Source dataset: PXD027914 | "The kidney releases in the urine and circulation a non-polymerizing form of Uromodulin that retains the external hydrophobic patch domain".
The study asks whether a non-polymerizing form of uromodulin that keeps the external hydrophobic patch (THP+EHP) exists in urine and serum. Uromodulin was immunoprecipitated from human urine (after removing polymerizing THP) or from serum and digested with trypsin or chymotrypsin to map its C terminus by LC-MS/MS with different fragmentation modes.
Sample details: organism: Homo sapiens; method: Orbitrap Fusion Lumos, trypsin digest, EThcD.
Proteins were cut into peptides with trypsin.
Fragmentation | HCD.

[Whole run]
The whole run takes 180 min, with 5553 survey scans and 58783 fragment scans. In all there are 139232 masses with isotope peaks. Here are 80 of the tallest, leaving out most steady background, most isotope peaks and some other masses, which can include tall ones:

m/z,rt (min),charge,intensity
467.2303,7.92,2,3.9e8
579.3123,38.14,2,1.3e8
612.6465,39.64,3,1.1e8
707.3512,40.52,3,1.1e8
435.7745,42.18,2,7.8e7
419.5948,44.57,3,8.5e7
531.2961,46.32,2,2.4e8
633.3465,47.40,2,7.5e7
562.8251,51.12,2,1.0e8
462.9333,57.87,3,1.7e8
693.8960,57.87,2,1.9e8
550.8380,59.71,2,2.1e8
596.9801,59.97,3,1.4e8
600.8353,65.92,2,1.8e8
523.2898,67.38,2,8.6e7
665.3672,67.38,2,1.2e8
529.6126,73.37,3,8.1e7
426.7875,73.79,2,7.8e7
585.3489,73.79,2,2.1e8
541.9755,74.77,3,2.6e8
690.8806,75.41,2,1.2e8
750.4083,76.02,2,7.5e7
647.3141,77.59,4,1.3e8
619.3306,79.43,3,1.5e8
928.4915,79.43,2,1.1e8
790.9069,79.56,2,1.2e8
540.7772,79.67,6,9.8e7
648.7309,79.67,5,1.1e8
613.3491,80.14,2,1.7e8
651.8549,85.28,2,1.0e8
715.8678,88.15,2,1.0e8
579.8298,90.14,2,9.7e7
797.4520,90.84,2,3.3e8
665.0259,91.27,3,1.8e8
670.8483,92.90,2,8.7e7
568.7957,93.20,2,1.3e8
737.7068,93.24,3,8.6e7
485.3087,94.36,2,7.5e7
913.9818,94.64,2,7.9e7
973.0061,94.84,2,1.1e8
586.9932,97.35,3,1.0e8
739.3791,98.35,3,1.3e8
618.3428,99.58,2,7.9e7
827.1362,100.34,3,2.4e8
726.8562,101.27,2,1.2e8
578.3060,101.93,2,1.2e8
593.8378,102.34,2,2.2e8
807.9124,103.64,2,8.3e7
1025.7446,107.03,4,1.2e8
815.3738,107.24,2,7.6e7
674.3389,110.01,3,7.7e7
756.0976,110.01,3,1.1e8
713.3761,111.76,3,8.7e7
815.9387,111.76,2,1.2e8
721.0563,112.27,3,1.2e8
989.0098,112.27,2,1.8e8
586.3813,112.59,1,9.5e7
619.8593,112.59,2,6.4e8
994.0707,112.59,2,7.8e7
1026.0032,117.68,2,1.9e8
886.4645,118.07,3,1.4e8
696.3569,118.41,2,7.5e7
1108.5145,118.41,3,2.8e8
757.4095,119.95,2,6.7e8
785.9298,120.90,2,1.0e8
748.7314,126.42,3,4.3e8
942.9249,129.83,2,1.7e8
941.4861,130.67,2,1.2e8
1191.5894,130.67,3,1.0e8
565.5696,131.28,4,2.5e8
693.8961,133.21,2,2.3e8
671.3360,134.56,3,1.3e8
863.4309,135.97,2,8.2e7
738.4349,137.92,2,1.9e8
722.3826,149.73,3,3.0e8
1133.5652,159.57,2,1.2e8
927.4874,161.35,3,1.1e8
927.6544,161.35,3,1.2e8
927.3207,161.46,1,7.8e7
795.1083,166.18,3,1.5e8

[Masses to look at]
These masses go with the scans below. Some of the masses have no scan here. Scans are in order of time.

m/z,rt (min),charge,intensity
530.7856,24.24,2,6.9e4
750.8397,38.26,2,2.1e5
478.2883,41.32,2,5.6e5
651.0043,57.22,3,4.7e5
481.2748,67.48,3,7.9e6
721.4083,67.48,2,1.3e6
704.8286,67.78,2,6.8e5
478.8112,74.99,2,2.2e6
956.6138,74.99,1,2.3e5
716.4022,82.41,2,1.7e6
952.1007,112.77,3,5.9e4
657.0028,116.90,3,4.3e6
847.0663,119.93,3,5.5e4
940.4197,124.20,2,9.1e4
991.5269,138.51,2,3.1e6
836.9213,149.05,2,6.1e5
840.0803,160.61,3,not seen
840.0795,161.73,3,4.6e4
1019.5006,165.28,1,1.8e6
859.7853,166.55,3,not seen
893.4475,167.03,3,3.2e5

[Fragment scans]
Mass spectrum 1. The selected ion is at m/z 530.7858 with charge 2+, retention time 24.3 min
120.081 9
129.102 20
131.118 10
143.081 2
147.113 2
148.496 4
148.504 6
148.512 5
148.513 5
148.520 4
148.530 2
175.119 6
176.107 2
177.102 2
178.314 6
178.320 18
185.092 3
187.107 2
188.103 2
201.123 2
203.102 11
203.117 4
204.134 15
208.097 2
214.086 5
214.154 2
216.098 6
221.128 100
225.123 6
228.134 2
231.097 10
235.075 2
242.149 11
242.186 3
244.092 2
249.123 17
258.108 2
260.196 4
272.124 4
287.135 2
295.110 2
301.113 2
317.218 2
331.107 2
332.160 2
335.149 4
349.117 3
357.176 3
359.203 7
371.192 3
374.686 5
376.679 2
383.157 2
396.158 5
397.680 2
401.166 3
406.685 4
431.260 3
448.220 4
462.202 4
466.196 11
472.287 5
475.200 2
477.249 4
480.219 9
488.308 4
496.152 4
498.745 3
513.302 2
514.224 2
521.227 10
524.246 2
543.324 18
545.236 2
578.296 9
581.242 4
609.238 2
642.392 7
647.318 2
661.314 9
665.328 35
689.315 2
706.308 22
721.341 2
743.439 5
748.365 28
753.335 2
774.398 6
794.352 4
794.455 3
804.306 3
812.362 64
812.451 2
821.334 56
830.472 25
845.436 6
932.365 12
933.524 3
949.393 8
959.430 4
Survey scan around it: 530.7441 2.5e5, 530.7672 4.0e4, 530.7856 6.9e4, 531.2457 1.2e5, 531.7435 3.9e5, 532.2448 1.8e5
Candidates: {"TESTVAISPR": 0.90}
Peaks accounted for:
y1 175.119
a2 203.102
b2 231.097
y3 359.203
b4-H2O 401.166
y4 472.287
y5 543.324
y6 642.392
y7 743.439
y8 830.472
Likely also present: TFM[+15.9949]STC[+57.0215]LKG (2+, m/z 530.74): y2 204.134, b2 249.123, y3 317.218, b3 396.158, y4 477.249, y5 578.296, y6 665.328, y7 812.362, y8 959.430

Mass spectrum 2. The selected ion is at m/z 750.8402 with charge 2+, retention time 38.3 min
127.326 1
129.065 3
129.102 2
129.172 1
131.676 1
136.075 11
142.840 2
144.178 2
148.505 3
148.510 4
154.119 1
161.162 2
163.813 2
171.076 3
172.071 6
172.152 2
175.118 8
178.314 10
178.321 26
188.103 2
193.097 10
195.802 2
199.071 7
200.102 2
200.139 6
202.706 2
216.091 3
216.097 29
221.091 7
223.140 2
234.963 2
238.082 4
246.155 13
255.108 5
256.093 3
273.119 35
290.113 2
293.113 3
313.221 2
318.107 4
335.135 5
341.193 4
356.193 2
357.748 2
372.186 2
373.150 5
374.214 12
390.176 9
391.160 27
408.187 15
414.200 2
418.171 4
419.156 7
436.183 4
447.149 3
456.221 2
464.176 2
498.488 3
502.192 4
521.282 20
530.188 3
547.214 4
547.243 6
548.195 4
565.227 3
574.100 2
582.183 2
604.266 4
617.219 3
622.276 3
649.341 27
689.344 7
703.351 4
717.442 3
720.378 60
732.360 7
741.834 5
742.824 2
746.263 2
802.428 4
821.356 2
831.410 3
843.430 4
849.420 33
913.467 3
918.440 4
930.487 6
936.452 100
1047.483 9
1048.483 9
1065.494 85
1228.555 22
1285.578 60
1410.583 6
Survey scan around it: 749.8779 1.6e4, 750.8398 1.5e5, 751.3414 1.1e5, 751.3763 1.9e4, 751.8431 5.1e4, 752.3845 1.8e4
Candidates: {"TNGYESEAQFQAR": 0.99}
Peaks accounted for:
imm Y 136.075
NG internal 172.071
y1 175.118
a2 188.103
GY-CO internal 193.097
b2-NH3 199.071
AQ internal 200.102
b2 216.097
GY internal 221.091
y2 246.155
b3-H2O 255.108
b3-NH3 256.093
b3 273.119
YE internal 293.113
NGY internal 335.135
y3 374.214
a4 408.187
b4-H2O 418.171
b4-NH3 419.156
b4 436.183
NGYE internal 464.176
y4 521.282
b5-H2O 547.214
b5-NH3 548.195
b5 565.227
y5 649.341
y6-NH3 703.351
y6 720.378
parent-H2O²⁺ 741.834
y7-H2O 831.410
y7 849.420
y8-H2O 918.440
y8 936.452
y9-H2O 1047.483
y9-H2O 13C 1048.483
y9 1065.494
y10 1228.555
y11 1285.578

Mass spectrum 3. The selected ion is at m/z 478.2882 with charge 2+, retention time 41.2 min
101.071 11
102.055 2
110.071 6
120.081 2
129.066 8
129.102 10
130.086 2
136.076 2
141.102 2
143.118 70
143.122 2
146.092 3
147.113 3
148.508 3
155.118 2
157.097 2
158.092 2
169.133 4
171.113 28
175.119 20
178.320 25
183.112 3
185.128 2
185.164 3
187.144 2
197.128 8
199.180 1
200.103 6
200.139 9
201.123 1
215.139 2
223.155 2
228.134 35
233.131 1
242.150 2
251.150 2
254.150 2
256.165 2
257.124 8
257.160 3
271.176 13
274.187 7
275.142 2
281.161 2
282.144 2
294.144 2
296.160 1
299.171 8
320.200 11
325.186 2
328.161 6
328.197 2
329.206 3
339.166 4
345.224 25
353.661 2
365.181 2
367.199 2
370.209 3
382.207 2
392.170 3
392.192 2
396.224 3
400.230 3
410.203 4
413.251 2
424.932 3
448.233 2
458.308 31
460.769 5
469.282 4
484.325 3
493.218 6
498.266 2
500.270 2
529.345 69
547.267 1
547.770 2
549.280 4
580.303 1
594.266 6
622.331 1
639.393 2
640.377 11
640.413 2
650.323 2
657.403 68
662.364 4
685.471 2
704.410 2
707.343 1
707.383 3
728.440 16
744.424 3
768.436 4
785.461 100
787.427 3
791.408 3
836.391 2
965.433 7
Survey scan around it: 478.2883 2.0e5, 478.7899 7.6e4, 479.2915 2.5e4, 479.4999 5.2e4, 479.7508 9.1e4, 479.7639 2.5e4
Candidates: {"GLGAQAIAVR": 0.99}
Peaks accounted for:
imm Q 101.071
GA internal 129.066
a2 143.118
y1-NH3 158.092
b2 171.113
y1 175.119
AI internal 185.128
AQ internal 200.103
a3 200.139
b3 228.134
LGA internal 242.150
AIA internal 256.165
GAQ internal 257.124
y2-NH3 257.160
a4 271.176
y2 274.187
b4-H2O 281.161
b4 299.171
GAQA internal 328.161
y3-NH3 328.197
y6²⁺ 329.206
y3 345.224
LGAQ internal 370.209
b5-NH3 410.203
y4 458.308
parent-H2O²⁺ 469.282
b6 498.266
y5 529.345
y6-NH3 640.377
y6 657.403
y7 728.440
y8-NH3 768.436
y8 785.461

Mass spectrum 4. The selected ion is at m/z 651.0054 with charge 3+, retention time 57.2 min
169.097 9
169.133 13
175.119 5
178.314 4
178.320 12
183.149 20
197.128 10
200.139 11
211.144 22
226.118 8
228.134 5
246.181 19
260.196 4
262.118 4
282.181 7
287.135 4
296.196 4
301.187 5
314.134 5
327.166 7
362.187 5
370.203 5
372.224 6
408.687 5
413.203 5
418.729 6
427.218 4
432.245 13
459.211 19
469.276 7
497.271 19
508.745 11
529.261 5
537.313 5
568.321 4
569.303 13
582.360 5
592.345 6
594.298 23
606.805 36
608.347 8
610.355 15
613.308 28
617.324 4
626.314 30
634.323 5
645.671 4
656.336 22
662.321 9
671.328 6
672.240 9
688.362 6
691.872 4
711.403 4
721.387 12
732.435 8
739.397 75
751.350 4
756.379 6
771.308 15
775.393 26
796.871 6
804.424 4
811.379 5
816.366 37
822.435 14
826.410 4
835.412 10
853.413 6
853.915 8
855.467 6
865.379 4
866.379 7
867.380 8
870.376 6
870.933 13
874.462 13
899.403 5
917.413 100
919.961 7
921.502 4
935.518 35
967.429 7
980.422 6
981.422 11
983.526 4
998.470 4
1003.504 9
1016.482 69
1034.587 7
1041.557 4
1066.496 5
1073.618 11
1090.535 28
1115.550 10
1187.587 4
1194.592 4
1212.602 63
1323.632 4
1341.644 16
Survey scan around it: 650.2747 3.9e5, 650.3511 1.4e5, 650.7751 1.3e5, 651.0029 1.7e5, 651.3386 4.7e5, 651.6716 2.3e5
Candidates: {"LPAGTGIEPVVTC[+57.0215]SHGEVK": 0.95}
Peaks accounted for:
PA internal 169.097
PV-CO internal 169.133
a2 183.149
PV internal 197.128
b2 211.144
PAG internal 226.118
y2 246.181
b3 282.181
AGTG internal 287.135
PVV internal 296.196
PAGT internal 327.166
y7²⁺ 408.687
y4 432.245
y8²⁺ 459.211
a6 469.276
b6 497.271
y9²⁺ 508.745
y5 569.303
a7 582.360
b7-H2O 592.345
y11²⁺ 606.805
b7 610.355
y18³⁺ 613.308
y6 656.336
y12-H2O²⁺ 662.321
y12²⁺ 671.328
a8 711.403
b8-H2O 721.387
b8 739.397
y14²⁺ 756.379
y7 816.366
y16-H2O²⁺ 826.410
y16²⁺ 835.412
b17²⁺ 853.413
b17²⁺ 13C 853.915
y17²⁺ 870.933
y8-H2O 899.403
y8 917.413
b10 935.518
y9-H2O 998.470
y9 1016.482
b11 1034.587
y10 1115.550
y11-H2O 1194.592
y11 1212.602
y12-H2O 1323.632
y12 1341.644

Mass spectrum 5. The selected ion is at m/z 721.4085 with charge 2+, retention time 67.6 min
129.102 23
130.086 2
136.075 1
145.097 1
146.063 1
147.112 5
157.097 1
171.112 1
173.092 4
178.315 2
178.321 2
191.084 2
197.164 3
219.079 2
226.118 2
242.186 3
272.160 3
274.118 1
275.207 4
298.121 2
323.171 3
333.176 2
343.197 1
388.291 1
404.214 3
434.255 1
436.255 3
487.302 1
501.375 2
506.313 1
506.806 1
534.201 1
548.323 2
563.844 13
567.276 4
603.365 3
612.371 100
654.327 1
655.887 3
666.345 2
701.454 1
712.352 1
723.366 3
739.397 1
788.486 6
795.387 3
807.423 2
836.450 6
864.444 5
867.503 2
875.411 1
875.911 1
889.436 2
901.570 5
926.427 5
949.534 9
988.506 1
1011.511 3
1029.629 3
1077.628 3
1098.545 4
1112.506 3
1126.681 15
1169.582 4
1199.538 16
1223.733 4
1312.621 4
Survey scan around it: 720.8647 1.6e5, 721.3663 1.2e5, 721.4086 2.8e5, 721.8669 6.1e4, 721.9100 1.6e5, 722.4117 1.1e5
Candidates: {"MSPPQISAEILKK": 0.98}
Peaks accounted for:
y1-H2O 129.102
y1-NH3 130.086
y1 147.112
a2 191.084
b2 219.079
PQ internal 226.118
ISA internal 272.160
y2 275.207
b3-H2O 298.121
PPQ internal 323.171
y3 388.291
PPQI internal 436.255
y4 501.375
y9-H2O²⁺ 506.313
y9-NH3²⁺ 506.806
y10²⁺ 563.844
y11-H2O²⁺ 603.365
y11²⁺ 612.371
b6 654.327
y12²⁺ 655.887
y6 701.454
y7 788.486
y8 901.570
y9 1029.629
y10 1126.681
y11 1223.733
Likely also present: KISWMEVYAGEK (2+, m/z 720.86): b2 242.186, y3 333.176, y4 404.214, y5 567.276, y6 666.345, y7 795.387, y8 926.427, y9 1112.506, y10 1199.538, y11 1312.621

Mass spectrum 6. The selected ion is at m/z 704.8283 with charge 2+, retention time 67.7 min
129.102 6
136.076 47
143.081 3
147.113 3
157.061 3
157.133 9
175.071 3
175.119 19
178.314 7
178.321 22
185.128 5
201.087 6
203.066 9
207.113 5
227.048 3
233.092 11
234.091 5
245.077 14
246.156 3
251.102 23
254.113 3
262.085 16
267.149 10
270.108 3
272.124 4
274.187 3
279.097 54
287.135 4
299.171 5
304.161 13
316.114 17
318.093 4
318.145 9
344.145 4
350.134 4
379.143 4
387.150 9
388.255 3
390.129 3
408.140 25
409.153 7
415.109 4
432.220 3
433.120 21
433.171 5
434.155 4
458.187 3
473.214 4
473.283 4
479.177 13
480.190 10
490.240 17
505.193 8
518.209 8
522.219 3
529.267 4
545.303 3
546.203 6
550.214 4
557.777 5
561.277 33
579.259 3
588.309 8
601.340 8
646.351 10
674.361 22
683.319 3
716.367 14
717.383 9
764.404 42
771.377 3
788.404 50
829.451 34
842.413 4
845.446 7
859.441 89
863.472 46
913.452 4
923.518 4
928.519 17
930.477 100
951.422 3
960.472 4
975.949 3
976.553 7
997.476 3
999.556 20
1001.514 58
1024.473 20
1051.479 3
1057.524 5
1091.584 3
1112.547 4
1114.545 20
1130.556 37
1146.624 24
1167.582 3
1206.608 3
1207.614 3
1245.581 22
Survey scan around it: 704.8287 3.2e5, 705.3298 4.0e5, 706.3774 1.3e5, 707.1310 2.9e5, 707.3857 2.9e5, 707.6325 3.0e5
Candidates: {"YDEAAANLAWER": 0.99}
Peaks accounted for:
imm Y 136.076
AA internal 143.081
LA-CO internal 157.133
y1 175.119
LA internal 185.128
EA internal 201.087
DE internal 245.077
a2 251.102
EAA-H2O internal 254.113
EAA internal 272.124
b2 279.097
y2-NH3 287.135
ANL internal 299.171
y2 304.161
DEA internal 316.114
DEAA internal 387.150
b3-H2O 390.129
b3 408.140
y3-NH3 473.214
b4 479.177
y3 490.240
a5 522.219
b5 550.214
y4 561.277
y5 674.361
y6-NH3 771.377
y6 788.404
y7-NH3 842.413
y7 859.441
y8-NH3 913.452
y8 930.477
y9 1001.514
y10-H2O 1112.547
y10 1130.556
y11 1245.581

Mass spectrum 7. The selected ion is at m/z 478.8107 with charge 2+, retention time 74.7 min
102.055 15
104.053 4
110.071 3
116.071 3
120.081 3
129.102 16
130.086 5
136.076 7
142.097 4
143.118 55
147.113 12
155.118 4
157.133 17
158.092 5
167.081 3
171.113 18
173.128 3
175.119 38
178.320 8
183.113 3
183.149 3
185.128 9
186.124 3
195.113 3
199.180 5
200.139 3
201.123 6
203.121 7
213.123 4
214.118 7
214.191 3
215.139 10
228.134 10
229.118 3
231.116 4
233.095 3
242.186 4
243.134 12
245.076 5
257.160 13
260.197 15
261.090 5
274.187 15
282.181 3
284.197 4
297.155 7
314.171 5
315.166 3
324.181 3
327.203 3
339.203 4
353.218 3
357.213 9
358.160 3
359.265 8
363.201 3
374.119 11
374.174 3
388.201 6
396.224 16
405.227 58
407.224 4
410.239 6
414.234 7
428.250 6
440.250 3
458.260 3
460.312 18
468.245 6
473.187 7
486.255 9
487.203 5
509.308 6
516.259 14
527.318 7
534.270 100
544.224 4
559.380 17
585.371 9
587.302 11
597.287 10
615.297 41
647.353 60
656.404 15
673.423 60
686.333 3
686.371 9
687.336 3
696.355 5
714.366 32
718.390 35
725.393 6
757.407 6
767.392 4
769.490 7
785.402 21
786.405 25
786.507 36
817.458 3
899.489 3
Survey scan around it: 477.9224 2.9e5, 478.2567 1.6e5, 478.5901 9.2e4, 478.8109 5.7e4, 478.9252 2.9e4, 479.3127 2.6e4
Candidates: {"GLINVTVIK": 0.99}
Peaks accounted for:
y1-H2O 129.102
y1-NH3 130.086
a2 143.118
y1 147.113
b2 171.113
y2 260.197
b3 284.197
NVT-H2O internal 297.155
NVT internal 315.166
INV internal 327.203
y3 359.265
NVTV internal 414.234
INVT internal 428.250
y4 460.312
y5 559.380
y6 673.423
y7 786.507
Likely also present: KLDEEVALEMVR (3+, m/z 477.92): y1 175.119, b2 242.186, y2 274.187, b3 357.213, y3 405.227, b4 486.255, y4 534.270, b5 615.297, y5 647.353, b6 714.366, y6 718.390, b7 785.402, y7 817.458

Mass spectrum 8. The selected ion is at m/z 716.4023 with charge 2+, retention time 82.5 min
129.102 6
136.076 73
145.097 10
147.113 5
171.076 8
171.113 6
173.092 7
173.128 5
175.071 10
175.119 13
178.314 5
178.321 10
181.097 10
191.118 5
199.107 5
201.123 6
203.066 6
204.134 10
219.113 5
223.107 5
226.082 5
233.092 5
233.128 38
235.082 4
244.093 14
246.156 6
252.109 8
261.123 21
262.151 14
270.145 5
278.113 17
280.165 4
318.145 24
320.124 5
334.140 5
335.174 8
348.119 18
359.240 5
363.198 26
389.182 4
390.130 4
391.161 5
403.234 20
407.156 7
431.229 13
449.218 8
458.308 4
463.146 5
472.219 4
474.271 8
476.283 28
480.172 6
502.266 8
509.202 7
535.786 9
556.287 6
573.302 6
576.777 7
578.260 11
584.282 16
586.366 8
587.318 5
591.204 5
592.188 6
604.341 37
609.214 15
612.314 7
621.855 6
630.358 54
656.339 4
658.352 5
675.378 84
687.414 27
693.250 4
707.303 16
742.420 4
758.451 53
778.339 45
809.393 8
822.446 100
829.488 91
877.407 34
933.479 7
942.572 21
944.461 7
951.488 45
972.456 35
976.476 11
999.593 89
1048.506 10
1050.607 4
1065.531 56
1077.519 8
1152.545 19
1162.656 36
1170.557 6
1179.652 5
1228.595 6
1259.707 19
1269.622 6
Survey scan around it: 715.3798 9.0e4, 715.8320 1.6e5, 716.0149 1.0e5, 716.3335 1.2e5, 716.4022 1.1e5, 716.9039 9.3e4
Candidates: {"TAPYGLAATQVLAR": 0.99}
Peaks accounted for:
imm Y 136.076
a2 145.097
b2 173.092
y1 175.119
y2 246.156
b3 270.145
PYG internal 318.145
y3 359.240
APYG internal 389.182
PYGL internal 431.229
y4 458.308
b5-H2O 472.219
PYGLA internal 502.266
PYGLAA internal 573.302
y5 586.366
y12²⁺ 630.358
b7-H2O 656.339
y6 687.414
y7 758.451
y8 829.488
y9 942.572
y10 999.593
y11 1162.656
y12 1259.707
Likely also present: FADIHPAGYPTVVAEENMGK (3+, m/z 716.02): y1 147.113, y2 204.134, b2 219.113, b3 334.140, y3 335.174, y4 449.218, y5 578.260, b5 584.282, y6 707.303, y7 778.339, b8 809.393, y8 877.407, b9 972.456, y9 976.476, y10 1077.519, b11 1170.557, b12 1269.622

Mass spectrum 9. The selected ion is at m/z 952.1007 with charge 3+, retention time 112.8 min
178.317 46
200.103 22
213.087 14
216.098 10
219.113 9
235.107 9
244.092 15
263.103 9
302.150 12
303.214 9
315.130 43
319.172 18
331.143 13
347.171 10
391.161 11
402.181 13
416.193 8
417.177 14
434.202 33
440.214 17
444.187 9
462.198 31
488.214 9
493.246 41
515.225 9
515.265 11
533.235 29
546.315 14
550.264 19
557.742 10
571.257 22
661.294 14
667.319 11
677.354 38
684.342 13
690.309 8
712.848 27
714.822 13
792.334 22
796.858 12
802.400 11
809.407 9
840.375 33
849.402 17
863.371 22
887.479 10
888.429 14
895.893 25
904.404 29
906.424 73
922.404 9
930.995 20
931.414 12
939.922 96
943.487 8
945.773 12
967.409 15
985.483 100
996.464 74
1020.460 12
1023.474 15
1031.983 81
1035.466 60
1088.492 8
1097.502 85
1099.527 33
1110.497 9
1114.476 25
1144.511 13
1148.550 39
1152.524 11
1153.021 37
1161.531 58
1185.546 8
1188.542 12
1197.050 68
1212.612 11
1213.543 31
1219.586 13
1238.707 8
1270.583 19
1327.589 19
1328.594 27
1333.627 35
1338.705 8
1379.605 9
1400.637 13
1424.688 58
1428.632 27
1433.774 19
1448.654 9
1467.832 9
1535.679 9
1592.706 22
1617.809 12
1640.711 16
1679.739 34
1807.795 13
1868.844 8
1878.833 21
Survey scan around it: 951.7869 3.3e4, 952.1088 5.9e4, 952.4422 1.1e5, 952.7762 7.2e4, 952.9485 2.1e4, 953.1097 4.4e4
Candidates: {"AGADFAQMAIAQSGSDNALEGGDMGWRK": 0.99}
Peaks accounted for:
b3 200.103
QS internal 216.098
FA internal 219.113
DF-CO internal 235.107
GAD internal 244.092
DF internal 263.103
y2 303.214
b4 315.130
AQM internal 331.143
FAQ internal 347.171
GADF internal 391.161
AQMA internal 402.181
a5 434.202
b5-H2O 444.187
b5 462.198
b6-H2O 515.225
b6 533.235
y4 546.315
b7 661.294
y12²⁺ 667.319
y5 677.354
b8 792.334
y15²⁺ 796.858
y16²⁺ 840.375
y7 849.402
b9 863.371
y17-NH3²⁺ 895.893
y17²⁺ 904.404
y8 906.424
y18-NH3²⁺ 931.414
y18²⁺ 939.922
y19²⁺ 996.464
y20-NH3²⁺ 1023.474
y20²⁺ 1031.983
y9 1035.466
y21-H2O²⁺ 1088.492
y21²⁺ 1097.502
y10 1148.550
y22-H2O²⁺ 1152.524
y22-NH3²⁺ 1153.021
y22²⁺ 1161.531
y23-NH3²⁺ 1188.542
y23²⁺ 1197.050
y11 1219.586
y24²⁺ 1270.583
y12 1333.627
y13 1448.654
y14 1535.679
y15 1592.706
y16 1679.739
y17 1807.795
y18 1878.833

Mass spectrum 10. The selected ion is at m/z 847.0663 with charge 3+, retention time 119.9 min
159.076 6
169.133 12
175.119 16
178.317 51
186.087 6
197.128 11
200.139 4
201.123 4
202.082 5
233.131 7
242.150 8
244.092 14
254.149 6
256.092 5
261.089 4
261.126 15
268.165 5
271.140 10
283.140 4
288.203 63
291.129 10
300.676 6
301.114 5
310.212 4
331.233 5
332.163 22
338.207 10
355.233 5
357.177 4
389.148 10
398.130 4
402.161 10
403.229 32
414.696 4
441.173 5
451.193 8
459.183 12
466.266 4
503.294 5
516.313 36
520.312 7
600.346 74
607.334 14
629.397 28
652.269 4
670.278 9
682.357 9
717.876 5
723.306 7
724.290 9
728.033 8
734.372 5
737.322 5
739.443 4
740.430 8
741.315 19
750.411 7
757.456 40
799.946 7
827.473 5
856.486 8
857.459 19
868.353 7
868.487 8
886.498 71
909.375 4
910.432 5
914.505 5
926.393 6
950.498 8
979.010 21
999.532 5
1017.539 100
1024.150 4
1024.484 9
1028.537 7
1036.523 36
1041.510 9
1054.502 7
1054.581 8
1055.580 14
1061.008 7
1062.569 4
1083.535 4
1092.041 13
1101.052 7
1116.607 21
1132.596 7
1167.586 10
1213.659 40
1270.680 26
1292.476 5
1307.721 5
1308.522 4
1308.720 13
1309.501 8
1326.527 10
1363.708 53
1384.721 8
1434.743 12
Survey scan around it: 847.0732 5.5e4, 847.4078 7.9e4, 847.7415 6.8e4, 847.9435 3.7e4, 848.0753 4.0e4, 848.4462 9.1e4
Candidates: {"ASDQGPNAGQNDNGPVMEQILDLR": 0.99}
Peaks accounted for:
b2 159.076
PV-CO internal 169.133
y1 175.119
QG internal 186.087
PV internal 197.128
QI internal 242.150
DQ internal 244.092
GPV internal 254.149
b3-H2O 256.092
ME internal 261.089
QGP internal 283.140
y2 288.203
DQG internal 301.114
QIL internal 355.233
MEQ internal 389.148
b4 402.161
y3 403.229
b5-H2O 441.173
b5 459.183
y4 516.313
y10²⁺ 607.334
y5 629.397
b7-H2O 652.269
b7 670.278
b8-H2O 723.306
b8-NH3 724.290
y6-H2O 739.443
y6-NH3 740.430
b8 741.315
y6 757.456
y7-H2O 868.487
y7 886.498
b10-NH3 909.375
b10 926.393
y8-H2O 999.532
y8 1017.539
y20-NH3²⁺ 1061.008
y9 1116.607
y10 1213.659
y11 1270.680
b14-H2O 1308.522
b14-NH3 1309.501
b14 1326.527
y12 1384.721

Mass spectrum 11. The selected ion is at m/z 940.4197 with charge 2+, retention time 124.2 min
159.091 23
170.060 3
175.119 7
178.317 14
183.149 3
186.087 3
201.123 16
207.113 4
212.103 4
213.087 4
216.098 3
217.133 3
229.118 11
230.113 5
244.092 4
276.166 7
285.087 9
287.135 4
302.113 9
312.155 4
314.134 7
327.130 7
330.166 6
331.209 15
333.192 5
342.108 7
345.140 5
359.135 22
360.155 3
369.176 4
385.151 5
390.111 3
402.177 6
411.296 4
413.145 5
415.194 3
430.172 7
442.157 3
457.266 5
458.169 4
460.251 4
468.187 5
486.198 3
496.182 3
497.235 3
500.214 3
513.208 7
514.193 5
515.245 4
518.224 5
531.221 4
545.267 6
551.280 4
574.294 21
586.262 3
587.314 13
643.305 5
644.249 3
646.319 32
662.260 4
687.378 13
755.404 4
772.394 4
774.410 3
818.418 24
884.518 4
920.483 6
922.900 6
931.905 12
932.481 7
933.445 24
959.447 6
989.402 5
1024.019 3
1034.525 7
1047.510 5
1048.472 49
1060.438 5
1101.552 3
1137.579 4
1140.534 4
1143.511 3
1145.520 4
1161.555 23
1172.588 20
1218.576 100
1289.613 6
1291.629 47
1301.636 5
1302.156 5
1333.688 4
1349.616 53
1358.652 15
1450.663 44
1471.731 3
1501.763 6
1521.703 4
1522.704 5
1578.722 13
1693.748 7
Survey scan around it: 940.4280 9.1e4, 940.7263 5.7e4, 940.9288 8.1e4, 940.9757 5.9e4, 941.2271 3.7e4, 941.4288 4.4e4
Candidates: {"WDGATMGLDDMINEGVR": 0.99}
Peaks accounted for:
imm W 159.091
y1 175.119
LD-CO internal 201.123
GAT-H2O internal 212.103
NE-CO internal 216.098
LD internal 229.118
GAT internal 230.113
NE internal 244.092
b2 302.113
y3 331.209
DGAT internal 345.140
b3 359.135
DMI internal 360.155
a4 402.177
b4 430.172
y4 460.251
b5-H2O 513.208
b5 531.221
y5 574.294
b6-H2O 644.249
b6 662.260
y6 687.378
y7 818.418
parent-NH3²⁺ 931.905
y8 933.445
y9 1048.472
y10 1161.555
y11 1218.576
y12 1349.616
y13 1450.663
y14 1521.703
y14 13C 1522.704
y15 1578.722
y16 1693.748

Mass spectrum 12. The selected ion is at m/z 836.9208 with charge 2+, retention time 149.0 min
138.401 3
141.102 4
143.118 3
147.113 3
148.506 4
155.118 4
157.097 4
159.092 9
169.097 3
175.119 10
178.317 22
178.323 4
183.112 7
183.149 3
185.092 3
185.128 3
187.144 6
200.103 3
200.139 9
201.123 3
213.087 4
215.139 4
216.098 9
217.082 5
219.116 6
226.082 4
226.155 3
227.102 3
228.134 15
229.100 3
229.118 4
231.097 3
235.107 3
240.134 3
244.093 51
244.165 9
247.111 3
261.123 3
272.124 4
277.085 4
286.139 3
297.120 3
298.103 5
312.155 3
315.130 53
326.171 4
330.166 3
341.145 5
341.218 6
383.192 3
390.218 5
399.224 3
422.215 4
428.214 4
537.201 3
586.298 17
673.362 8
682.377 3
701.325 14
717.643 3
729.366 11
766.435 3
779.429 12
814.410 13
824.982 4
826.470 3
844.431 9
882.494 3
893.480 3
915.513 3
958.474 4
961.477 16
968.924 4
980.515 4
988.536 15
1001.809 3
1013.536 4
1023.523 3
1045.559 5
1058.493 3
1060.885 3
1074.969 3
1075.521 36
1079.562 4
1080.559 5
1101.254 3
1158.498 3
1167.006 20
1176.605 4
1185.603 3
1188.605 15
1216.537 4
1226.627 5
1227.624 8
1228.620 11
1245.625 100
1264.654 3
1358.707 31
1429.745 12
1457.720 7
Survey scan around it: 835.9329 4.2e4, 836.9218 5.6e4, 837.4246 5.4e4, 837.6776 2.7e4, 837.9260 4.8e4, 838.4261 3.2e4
Candidates: {"NEAIGLNFIDTYFR": 0.99}
Peaks accounted for:
y1 175.119
AI internal 185.128
LN-CO internal 200.139
ID-CO internal 201.123
a2 216.098
DT internal 217.082
b2-H2O 226.082
LN internal 228.134
ID internal 229.118
b2 244.093
b3-H2O 297.120
b3-NH3 298.103
IDT-H2O internal 312.155
b3 315.130
IDT internal 330.166
b4 428.214
y4 586.298
y5 701.325
y6 814.410
y7 961.477
y8-NH3 1058.493
y8 1075.521
y10-H2O 1227.624
y10-H2O 13C 1228.620
y10 1245.625
y11 1358.707
y12 1429.745

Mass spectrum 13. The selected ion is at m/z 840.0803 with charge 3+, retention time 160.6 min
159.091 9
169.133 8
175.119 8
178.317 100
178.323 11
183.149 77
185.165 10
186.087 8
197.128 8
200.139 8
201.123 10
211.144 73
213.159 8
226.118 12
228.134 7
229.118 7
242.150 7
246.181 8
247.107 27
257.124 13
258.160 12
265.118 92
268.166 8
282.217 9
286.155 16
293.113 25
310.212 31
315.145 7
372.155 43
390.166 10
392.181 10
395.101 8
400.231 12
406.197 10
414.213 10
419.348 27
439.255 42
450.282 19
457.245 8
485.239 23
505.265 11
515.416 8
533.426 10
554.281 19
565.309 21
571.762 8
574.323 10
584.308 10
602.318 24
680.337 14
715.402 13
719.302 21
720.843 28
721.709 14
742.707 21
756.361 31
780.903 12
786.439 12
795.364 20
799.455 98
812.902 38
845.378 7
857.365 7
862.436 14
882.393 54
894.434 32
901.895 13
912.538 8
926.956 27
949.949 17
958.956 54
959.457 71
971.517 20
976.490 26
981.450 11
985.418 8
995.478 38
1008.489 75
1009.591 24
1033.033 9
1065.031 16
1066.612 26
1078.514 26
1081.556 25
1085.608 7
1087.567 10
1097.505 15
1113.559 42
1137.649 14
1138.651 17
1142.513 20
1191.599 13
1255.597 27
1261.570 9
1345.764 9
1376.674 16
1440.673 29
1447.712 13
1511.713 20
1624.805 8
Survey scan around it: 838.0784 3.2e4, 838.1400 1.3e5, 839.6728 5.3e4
Candidates: {"EYPLVEYLAGQLM[+15.9949]LSDDDRFK": 0.99}
Peaks accounted for:
LAG internal 242.150
AGQ internal 257.124
a2 265.118
b2 293.113
PLV internal 310.212
b3-H2O 372.155
b3 390.166
VEY internal 392.181
EYL internal 406.197
PLVE internal 439.255
y3 450.282
b4-H2O 485.239
LVEY internal 505.265
y4 565.309
y9²⁺ 571.762
a5 574.323
b5-H2O 584.308
b5 602.318
y5 680.337
PLVEYL internal 715.402
y12²⁺ 720.843
y19³⁺ 742.707
y13²⁺ 756.361
y14-CH4SO²⁺ 780.903
y6 795.364
y14²⁺ 812.902
y7 882.393
y16-CH4SO²⁺ 926.956
y16-H2O²⁺ 949.949
y16²⁺ 958.956
y16²⁺ 13C 959.457
y17-CH4SO²⁺ 976.490
y8 995.478
y17²⁺ 1008.489
y18-CH4SO²⁺ 1033.033
y18²⁺ 1065.031
y9-CH4SO 1078.514
y19-CH4SO²⁺ 1081.556
y19²⁺ 1113.559
y9 1142.513
y10-CH4SO 1191.599
y10 1255.597
y12-CH4SO 1376.674
y12 1440.673
y13-CH4SO 1447.712
y13 1511.713
y14 1624.805

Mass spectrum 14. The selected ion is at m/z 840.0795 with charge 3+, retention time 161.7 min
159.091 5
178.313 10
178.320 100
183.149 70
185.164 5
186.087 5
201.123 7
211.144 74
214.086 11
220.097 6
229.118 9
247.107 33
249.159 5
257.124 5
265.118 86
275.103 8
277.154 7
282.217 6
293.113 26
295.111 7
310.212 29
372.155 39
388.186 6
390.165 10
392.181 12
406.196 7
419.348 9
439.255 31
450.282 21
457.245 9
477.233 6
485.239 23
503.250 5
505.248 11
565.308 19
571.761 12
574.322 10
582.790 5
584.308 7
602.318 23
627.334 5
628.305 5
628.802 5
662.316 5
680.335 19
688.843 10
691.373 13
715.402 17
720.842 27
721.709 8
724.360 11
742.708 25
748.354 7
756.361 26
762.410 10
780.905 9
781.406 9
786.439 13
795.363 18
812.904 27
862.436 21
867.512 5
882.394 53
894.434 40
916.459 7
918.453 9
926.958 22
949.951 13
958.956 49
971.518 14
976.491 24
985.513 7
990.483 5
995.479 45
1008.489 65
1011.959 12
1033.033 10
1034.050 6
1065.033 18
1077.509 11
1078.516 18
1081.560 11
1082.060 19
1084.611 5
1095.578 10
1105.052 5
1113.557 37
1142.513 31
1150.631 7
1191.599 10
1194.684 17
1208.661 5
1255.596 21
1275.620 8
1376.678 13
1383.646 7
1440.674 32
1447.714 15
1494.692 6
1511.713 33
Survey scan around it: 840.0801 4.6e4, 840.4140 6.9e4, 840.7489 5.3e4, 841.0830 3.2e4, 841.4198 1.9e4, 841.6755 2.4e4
The same precursor as scan 13. The peaks in common include scan 13's y13, y13²⁺, y14²⁺, y16²⁺, y17²⁺, y18²⁺, y19²⁺ and y19³⁺.
Candidates: {"EYPLVEYLAGQLM[+15.9949]LSDDDRFK": 0.99}
Peaks accounted for:
PL-CO internal 183.149
GQ internal 186.087
LS internal 201.123
PL internal 211.144
VE internal 229.118
AGQ internal 257.124
a2 265.118
b2-H2O 275.103
y2-NH3 277.154
b2 293.113
PLV internal 310.212
b3-H2O 372.155
EYL-H2O internal 388.186
b3 390.165
VEY internal 392.181
EYL internal 406.196
PLVE internal 439.255
y3 450.282
EYLA internal 477.233
b4-H2O 485.239
b4 503.250
y4 565.308
y9²⁺ 571.761
a5 574.322
b5-H2O 584.308
b5 602.318
y10²⁺ 628.305
y10²⁺ 13C 628.802
y5 680.335
y12-CH4SO²⁺ 688.843
PLVEYL internal 715.402
y12²⁺ 720.842
y13-CH4SO²⁺ 724.360
y19³⁺ 742.708
y13²⁺ 756.361
y14-CH4SO²⁺ 780.905
y14-CH4SO²⁺ 13C 781.406
y6 795.363
y14²⁺ 812.904
y7 882.394
y16-CH4SO²⁺ 926.958
y16-H2O²⁺ 949.951
y16²⁺ 958.956
y17-CH4SO²⁺ 976.491
y8 995.479
y17²⁺ 1008.489
y18-CH4SO²⁺ 1033.033
y18²⁺ 1065.033
y9-CH4SO 1078.516
y19-CH4SO²⁺ 1081.560
y19-CH4SO²⁺ 13C 1082.060
y19-NH3²⁺ 1105.052
y19²⁺ 1113.557
y9 1142.513
y10-CH4SO 1191.599
y10 1255.596
y12-CH4SO 1376.678
y11 1383.646
y12 1440.674
y13-CH4SO 1447.714
y13-NH3 1494.692
y13 1511.713

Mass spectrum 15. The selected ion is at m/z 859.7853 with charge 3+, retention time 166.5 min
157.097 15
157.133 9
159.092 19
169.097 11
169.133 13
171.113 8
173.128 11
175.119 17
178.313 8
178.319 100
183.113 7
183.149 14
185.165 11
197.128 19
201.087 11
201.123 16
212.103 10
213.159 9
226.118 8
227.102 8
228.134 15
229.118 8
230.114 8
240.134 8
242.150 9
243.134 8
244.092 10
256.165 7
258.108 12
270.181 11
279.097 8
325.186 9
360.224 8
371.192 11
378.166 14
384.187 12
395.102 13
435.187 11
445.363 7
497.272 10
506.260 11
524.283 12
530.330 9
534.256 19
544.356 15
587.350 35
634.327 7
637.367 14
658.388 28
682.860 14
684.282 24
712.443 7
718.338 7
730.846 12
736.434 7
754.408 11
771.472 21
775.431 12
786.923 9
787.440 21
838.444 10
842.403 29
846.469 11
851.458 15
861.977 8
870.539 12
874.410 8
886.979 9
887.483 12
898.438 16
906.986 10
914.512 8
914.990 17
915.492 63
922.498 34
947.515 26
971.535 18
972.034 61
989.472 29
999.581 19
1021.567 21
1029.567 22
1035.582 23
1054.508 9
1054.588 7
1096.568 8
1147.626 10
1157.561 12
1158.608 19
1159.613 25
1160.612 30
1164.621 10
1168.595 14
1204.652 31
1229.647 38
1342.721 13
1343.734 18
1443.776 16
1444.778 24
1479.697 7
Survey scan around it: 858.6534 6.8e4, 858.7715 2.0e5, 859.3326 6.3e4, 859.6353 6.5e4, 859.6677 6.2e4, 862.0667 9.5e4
Candidates: {"QDPTGPFVFPAYSAVEVIAGGIAAAK with an M+1 precursor": 0.90}
Peaks accounted for:
y2-NH3 201.123
b2 244.092
y4 360.224
y6 530.330
y7 587.350
y8 658.388
y9 771.472
b8 842.403
y10 870.539
b9 989.472
y11 999.581
b11 1157.561
y24-NH3²⁺ 1158.608

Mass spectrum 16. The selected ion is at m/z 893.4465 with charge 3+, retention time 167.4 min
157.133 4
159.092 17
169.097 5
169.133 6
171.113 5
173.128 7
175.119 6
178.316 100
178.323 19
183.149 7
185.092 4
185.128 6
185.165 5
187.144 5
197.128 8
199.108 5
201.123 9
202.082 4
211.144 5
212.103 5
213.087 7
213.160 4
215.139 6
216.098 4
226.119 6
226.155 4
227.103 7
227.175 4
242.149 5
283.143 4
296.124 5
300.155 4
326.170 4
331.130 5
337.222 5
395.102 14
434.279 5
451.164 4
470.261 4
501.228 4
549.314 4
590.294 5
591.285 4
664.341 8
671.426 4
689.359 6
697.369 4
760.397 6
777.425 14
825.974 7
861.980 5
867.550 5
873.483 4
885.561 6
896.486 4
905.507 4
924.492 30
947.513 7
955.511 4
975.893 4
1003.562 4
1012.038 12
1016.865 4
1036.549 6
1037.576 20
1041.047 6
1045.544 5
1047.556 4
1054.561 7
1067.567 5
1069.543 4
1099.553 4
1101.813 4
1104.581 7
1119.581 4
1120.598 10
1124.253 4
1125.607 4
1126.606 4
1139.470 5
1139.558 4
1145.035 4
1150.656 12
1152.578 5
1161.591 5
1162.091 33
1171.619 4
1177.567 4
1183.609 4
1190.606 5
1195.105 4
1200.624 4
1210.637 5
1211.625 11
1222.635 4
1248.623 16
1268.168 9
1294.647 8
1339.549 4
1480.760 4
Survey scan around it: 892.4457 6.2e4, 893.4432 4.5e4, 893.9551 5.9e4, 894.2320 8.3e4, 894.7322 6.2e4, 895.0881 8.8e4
Candidates: none found

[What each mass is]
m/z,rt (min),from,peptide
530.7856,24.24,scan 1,TESTVAISPR
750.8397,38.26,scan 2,TNGYESEAQFQAR
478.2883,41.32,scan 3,GLGAQAIAVR
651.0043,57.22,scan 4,LPAGTGIEPVVTC[+57.0215]SHGEVK
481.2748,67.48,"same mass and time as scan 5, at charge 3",MSPPQISAEILKK
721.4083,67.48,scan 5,MSPPQISAEILKK
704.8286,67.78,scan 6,YDEAAANLAWER
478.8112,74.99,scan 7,GLINVTVIK
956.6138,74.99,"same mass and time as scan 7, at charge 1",GLINVTVIK
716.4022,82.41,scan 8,TAPYGLAATQVLAR
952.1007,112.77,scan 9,AGADFAQMAIAQSGSDNALEGGDMGWRK
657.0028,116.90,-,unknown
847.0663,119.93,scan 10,ASDQGPNAGQNDNGPVMEQILDLR
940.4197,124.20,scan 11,WDGATMGLDDMINEGVR
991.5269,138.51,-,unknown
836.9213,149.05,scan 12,NEAIGLNFIDTYFR
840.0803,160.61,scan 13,EYPLVEYLAGQLM[+15.9949]LSDDDRFK
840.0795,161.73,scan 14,EYPLVEYLAGQLM[+15.9949]LSDDDRFK
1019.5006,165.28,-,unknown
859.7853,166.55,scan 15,QDPTGPFVFPAYSAVEVIAGGIAAAK with an M+1 precursor
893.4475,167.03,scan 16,unknown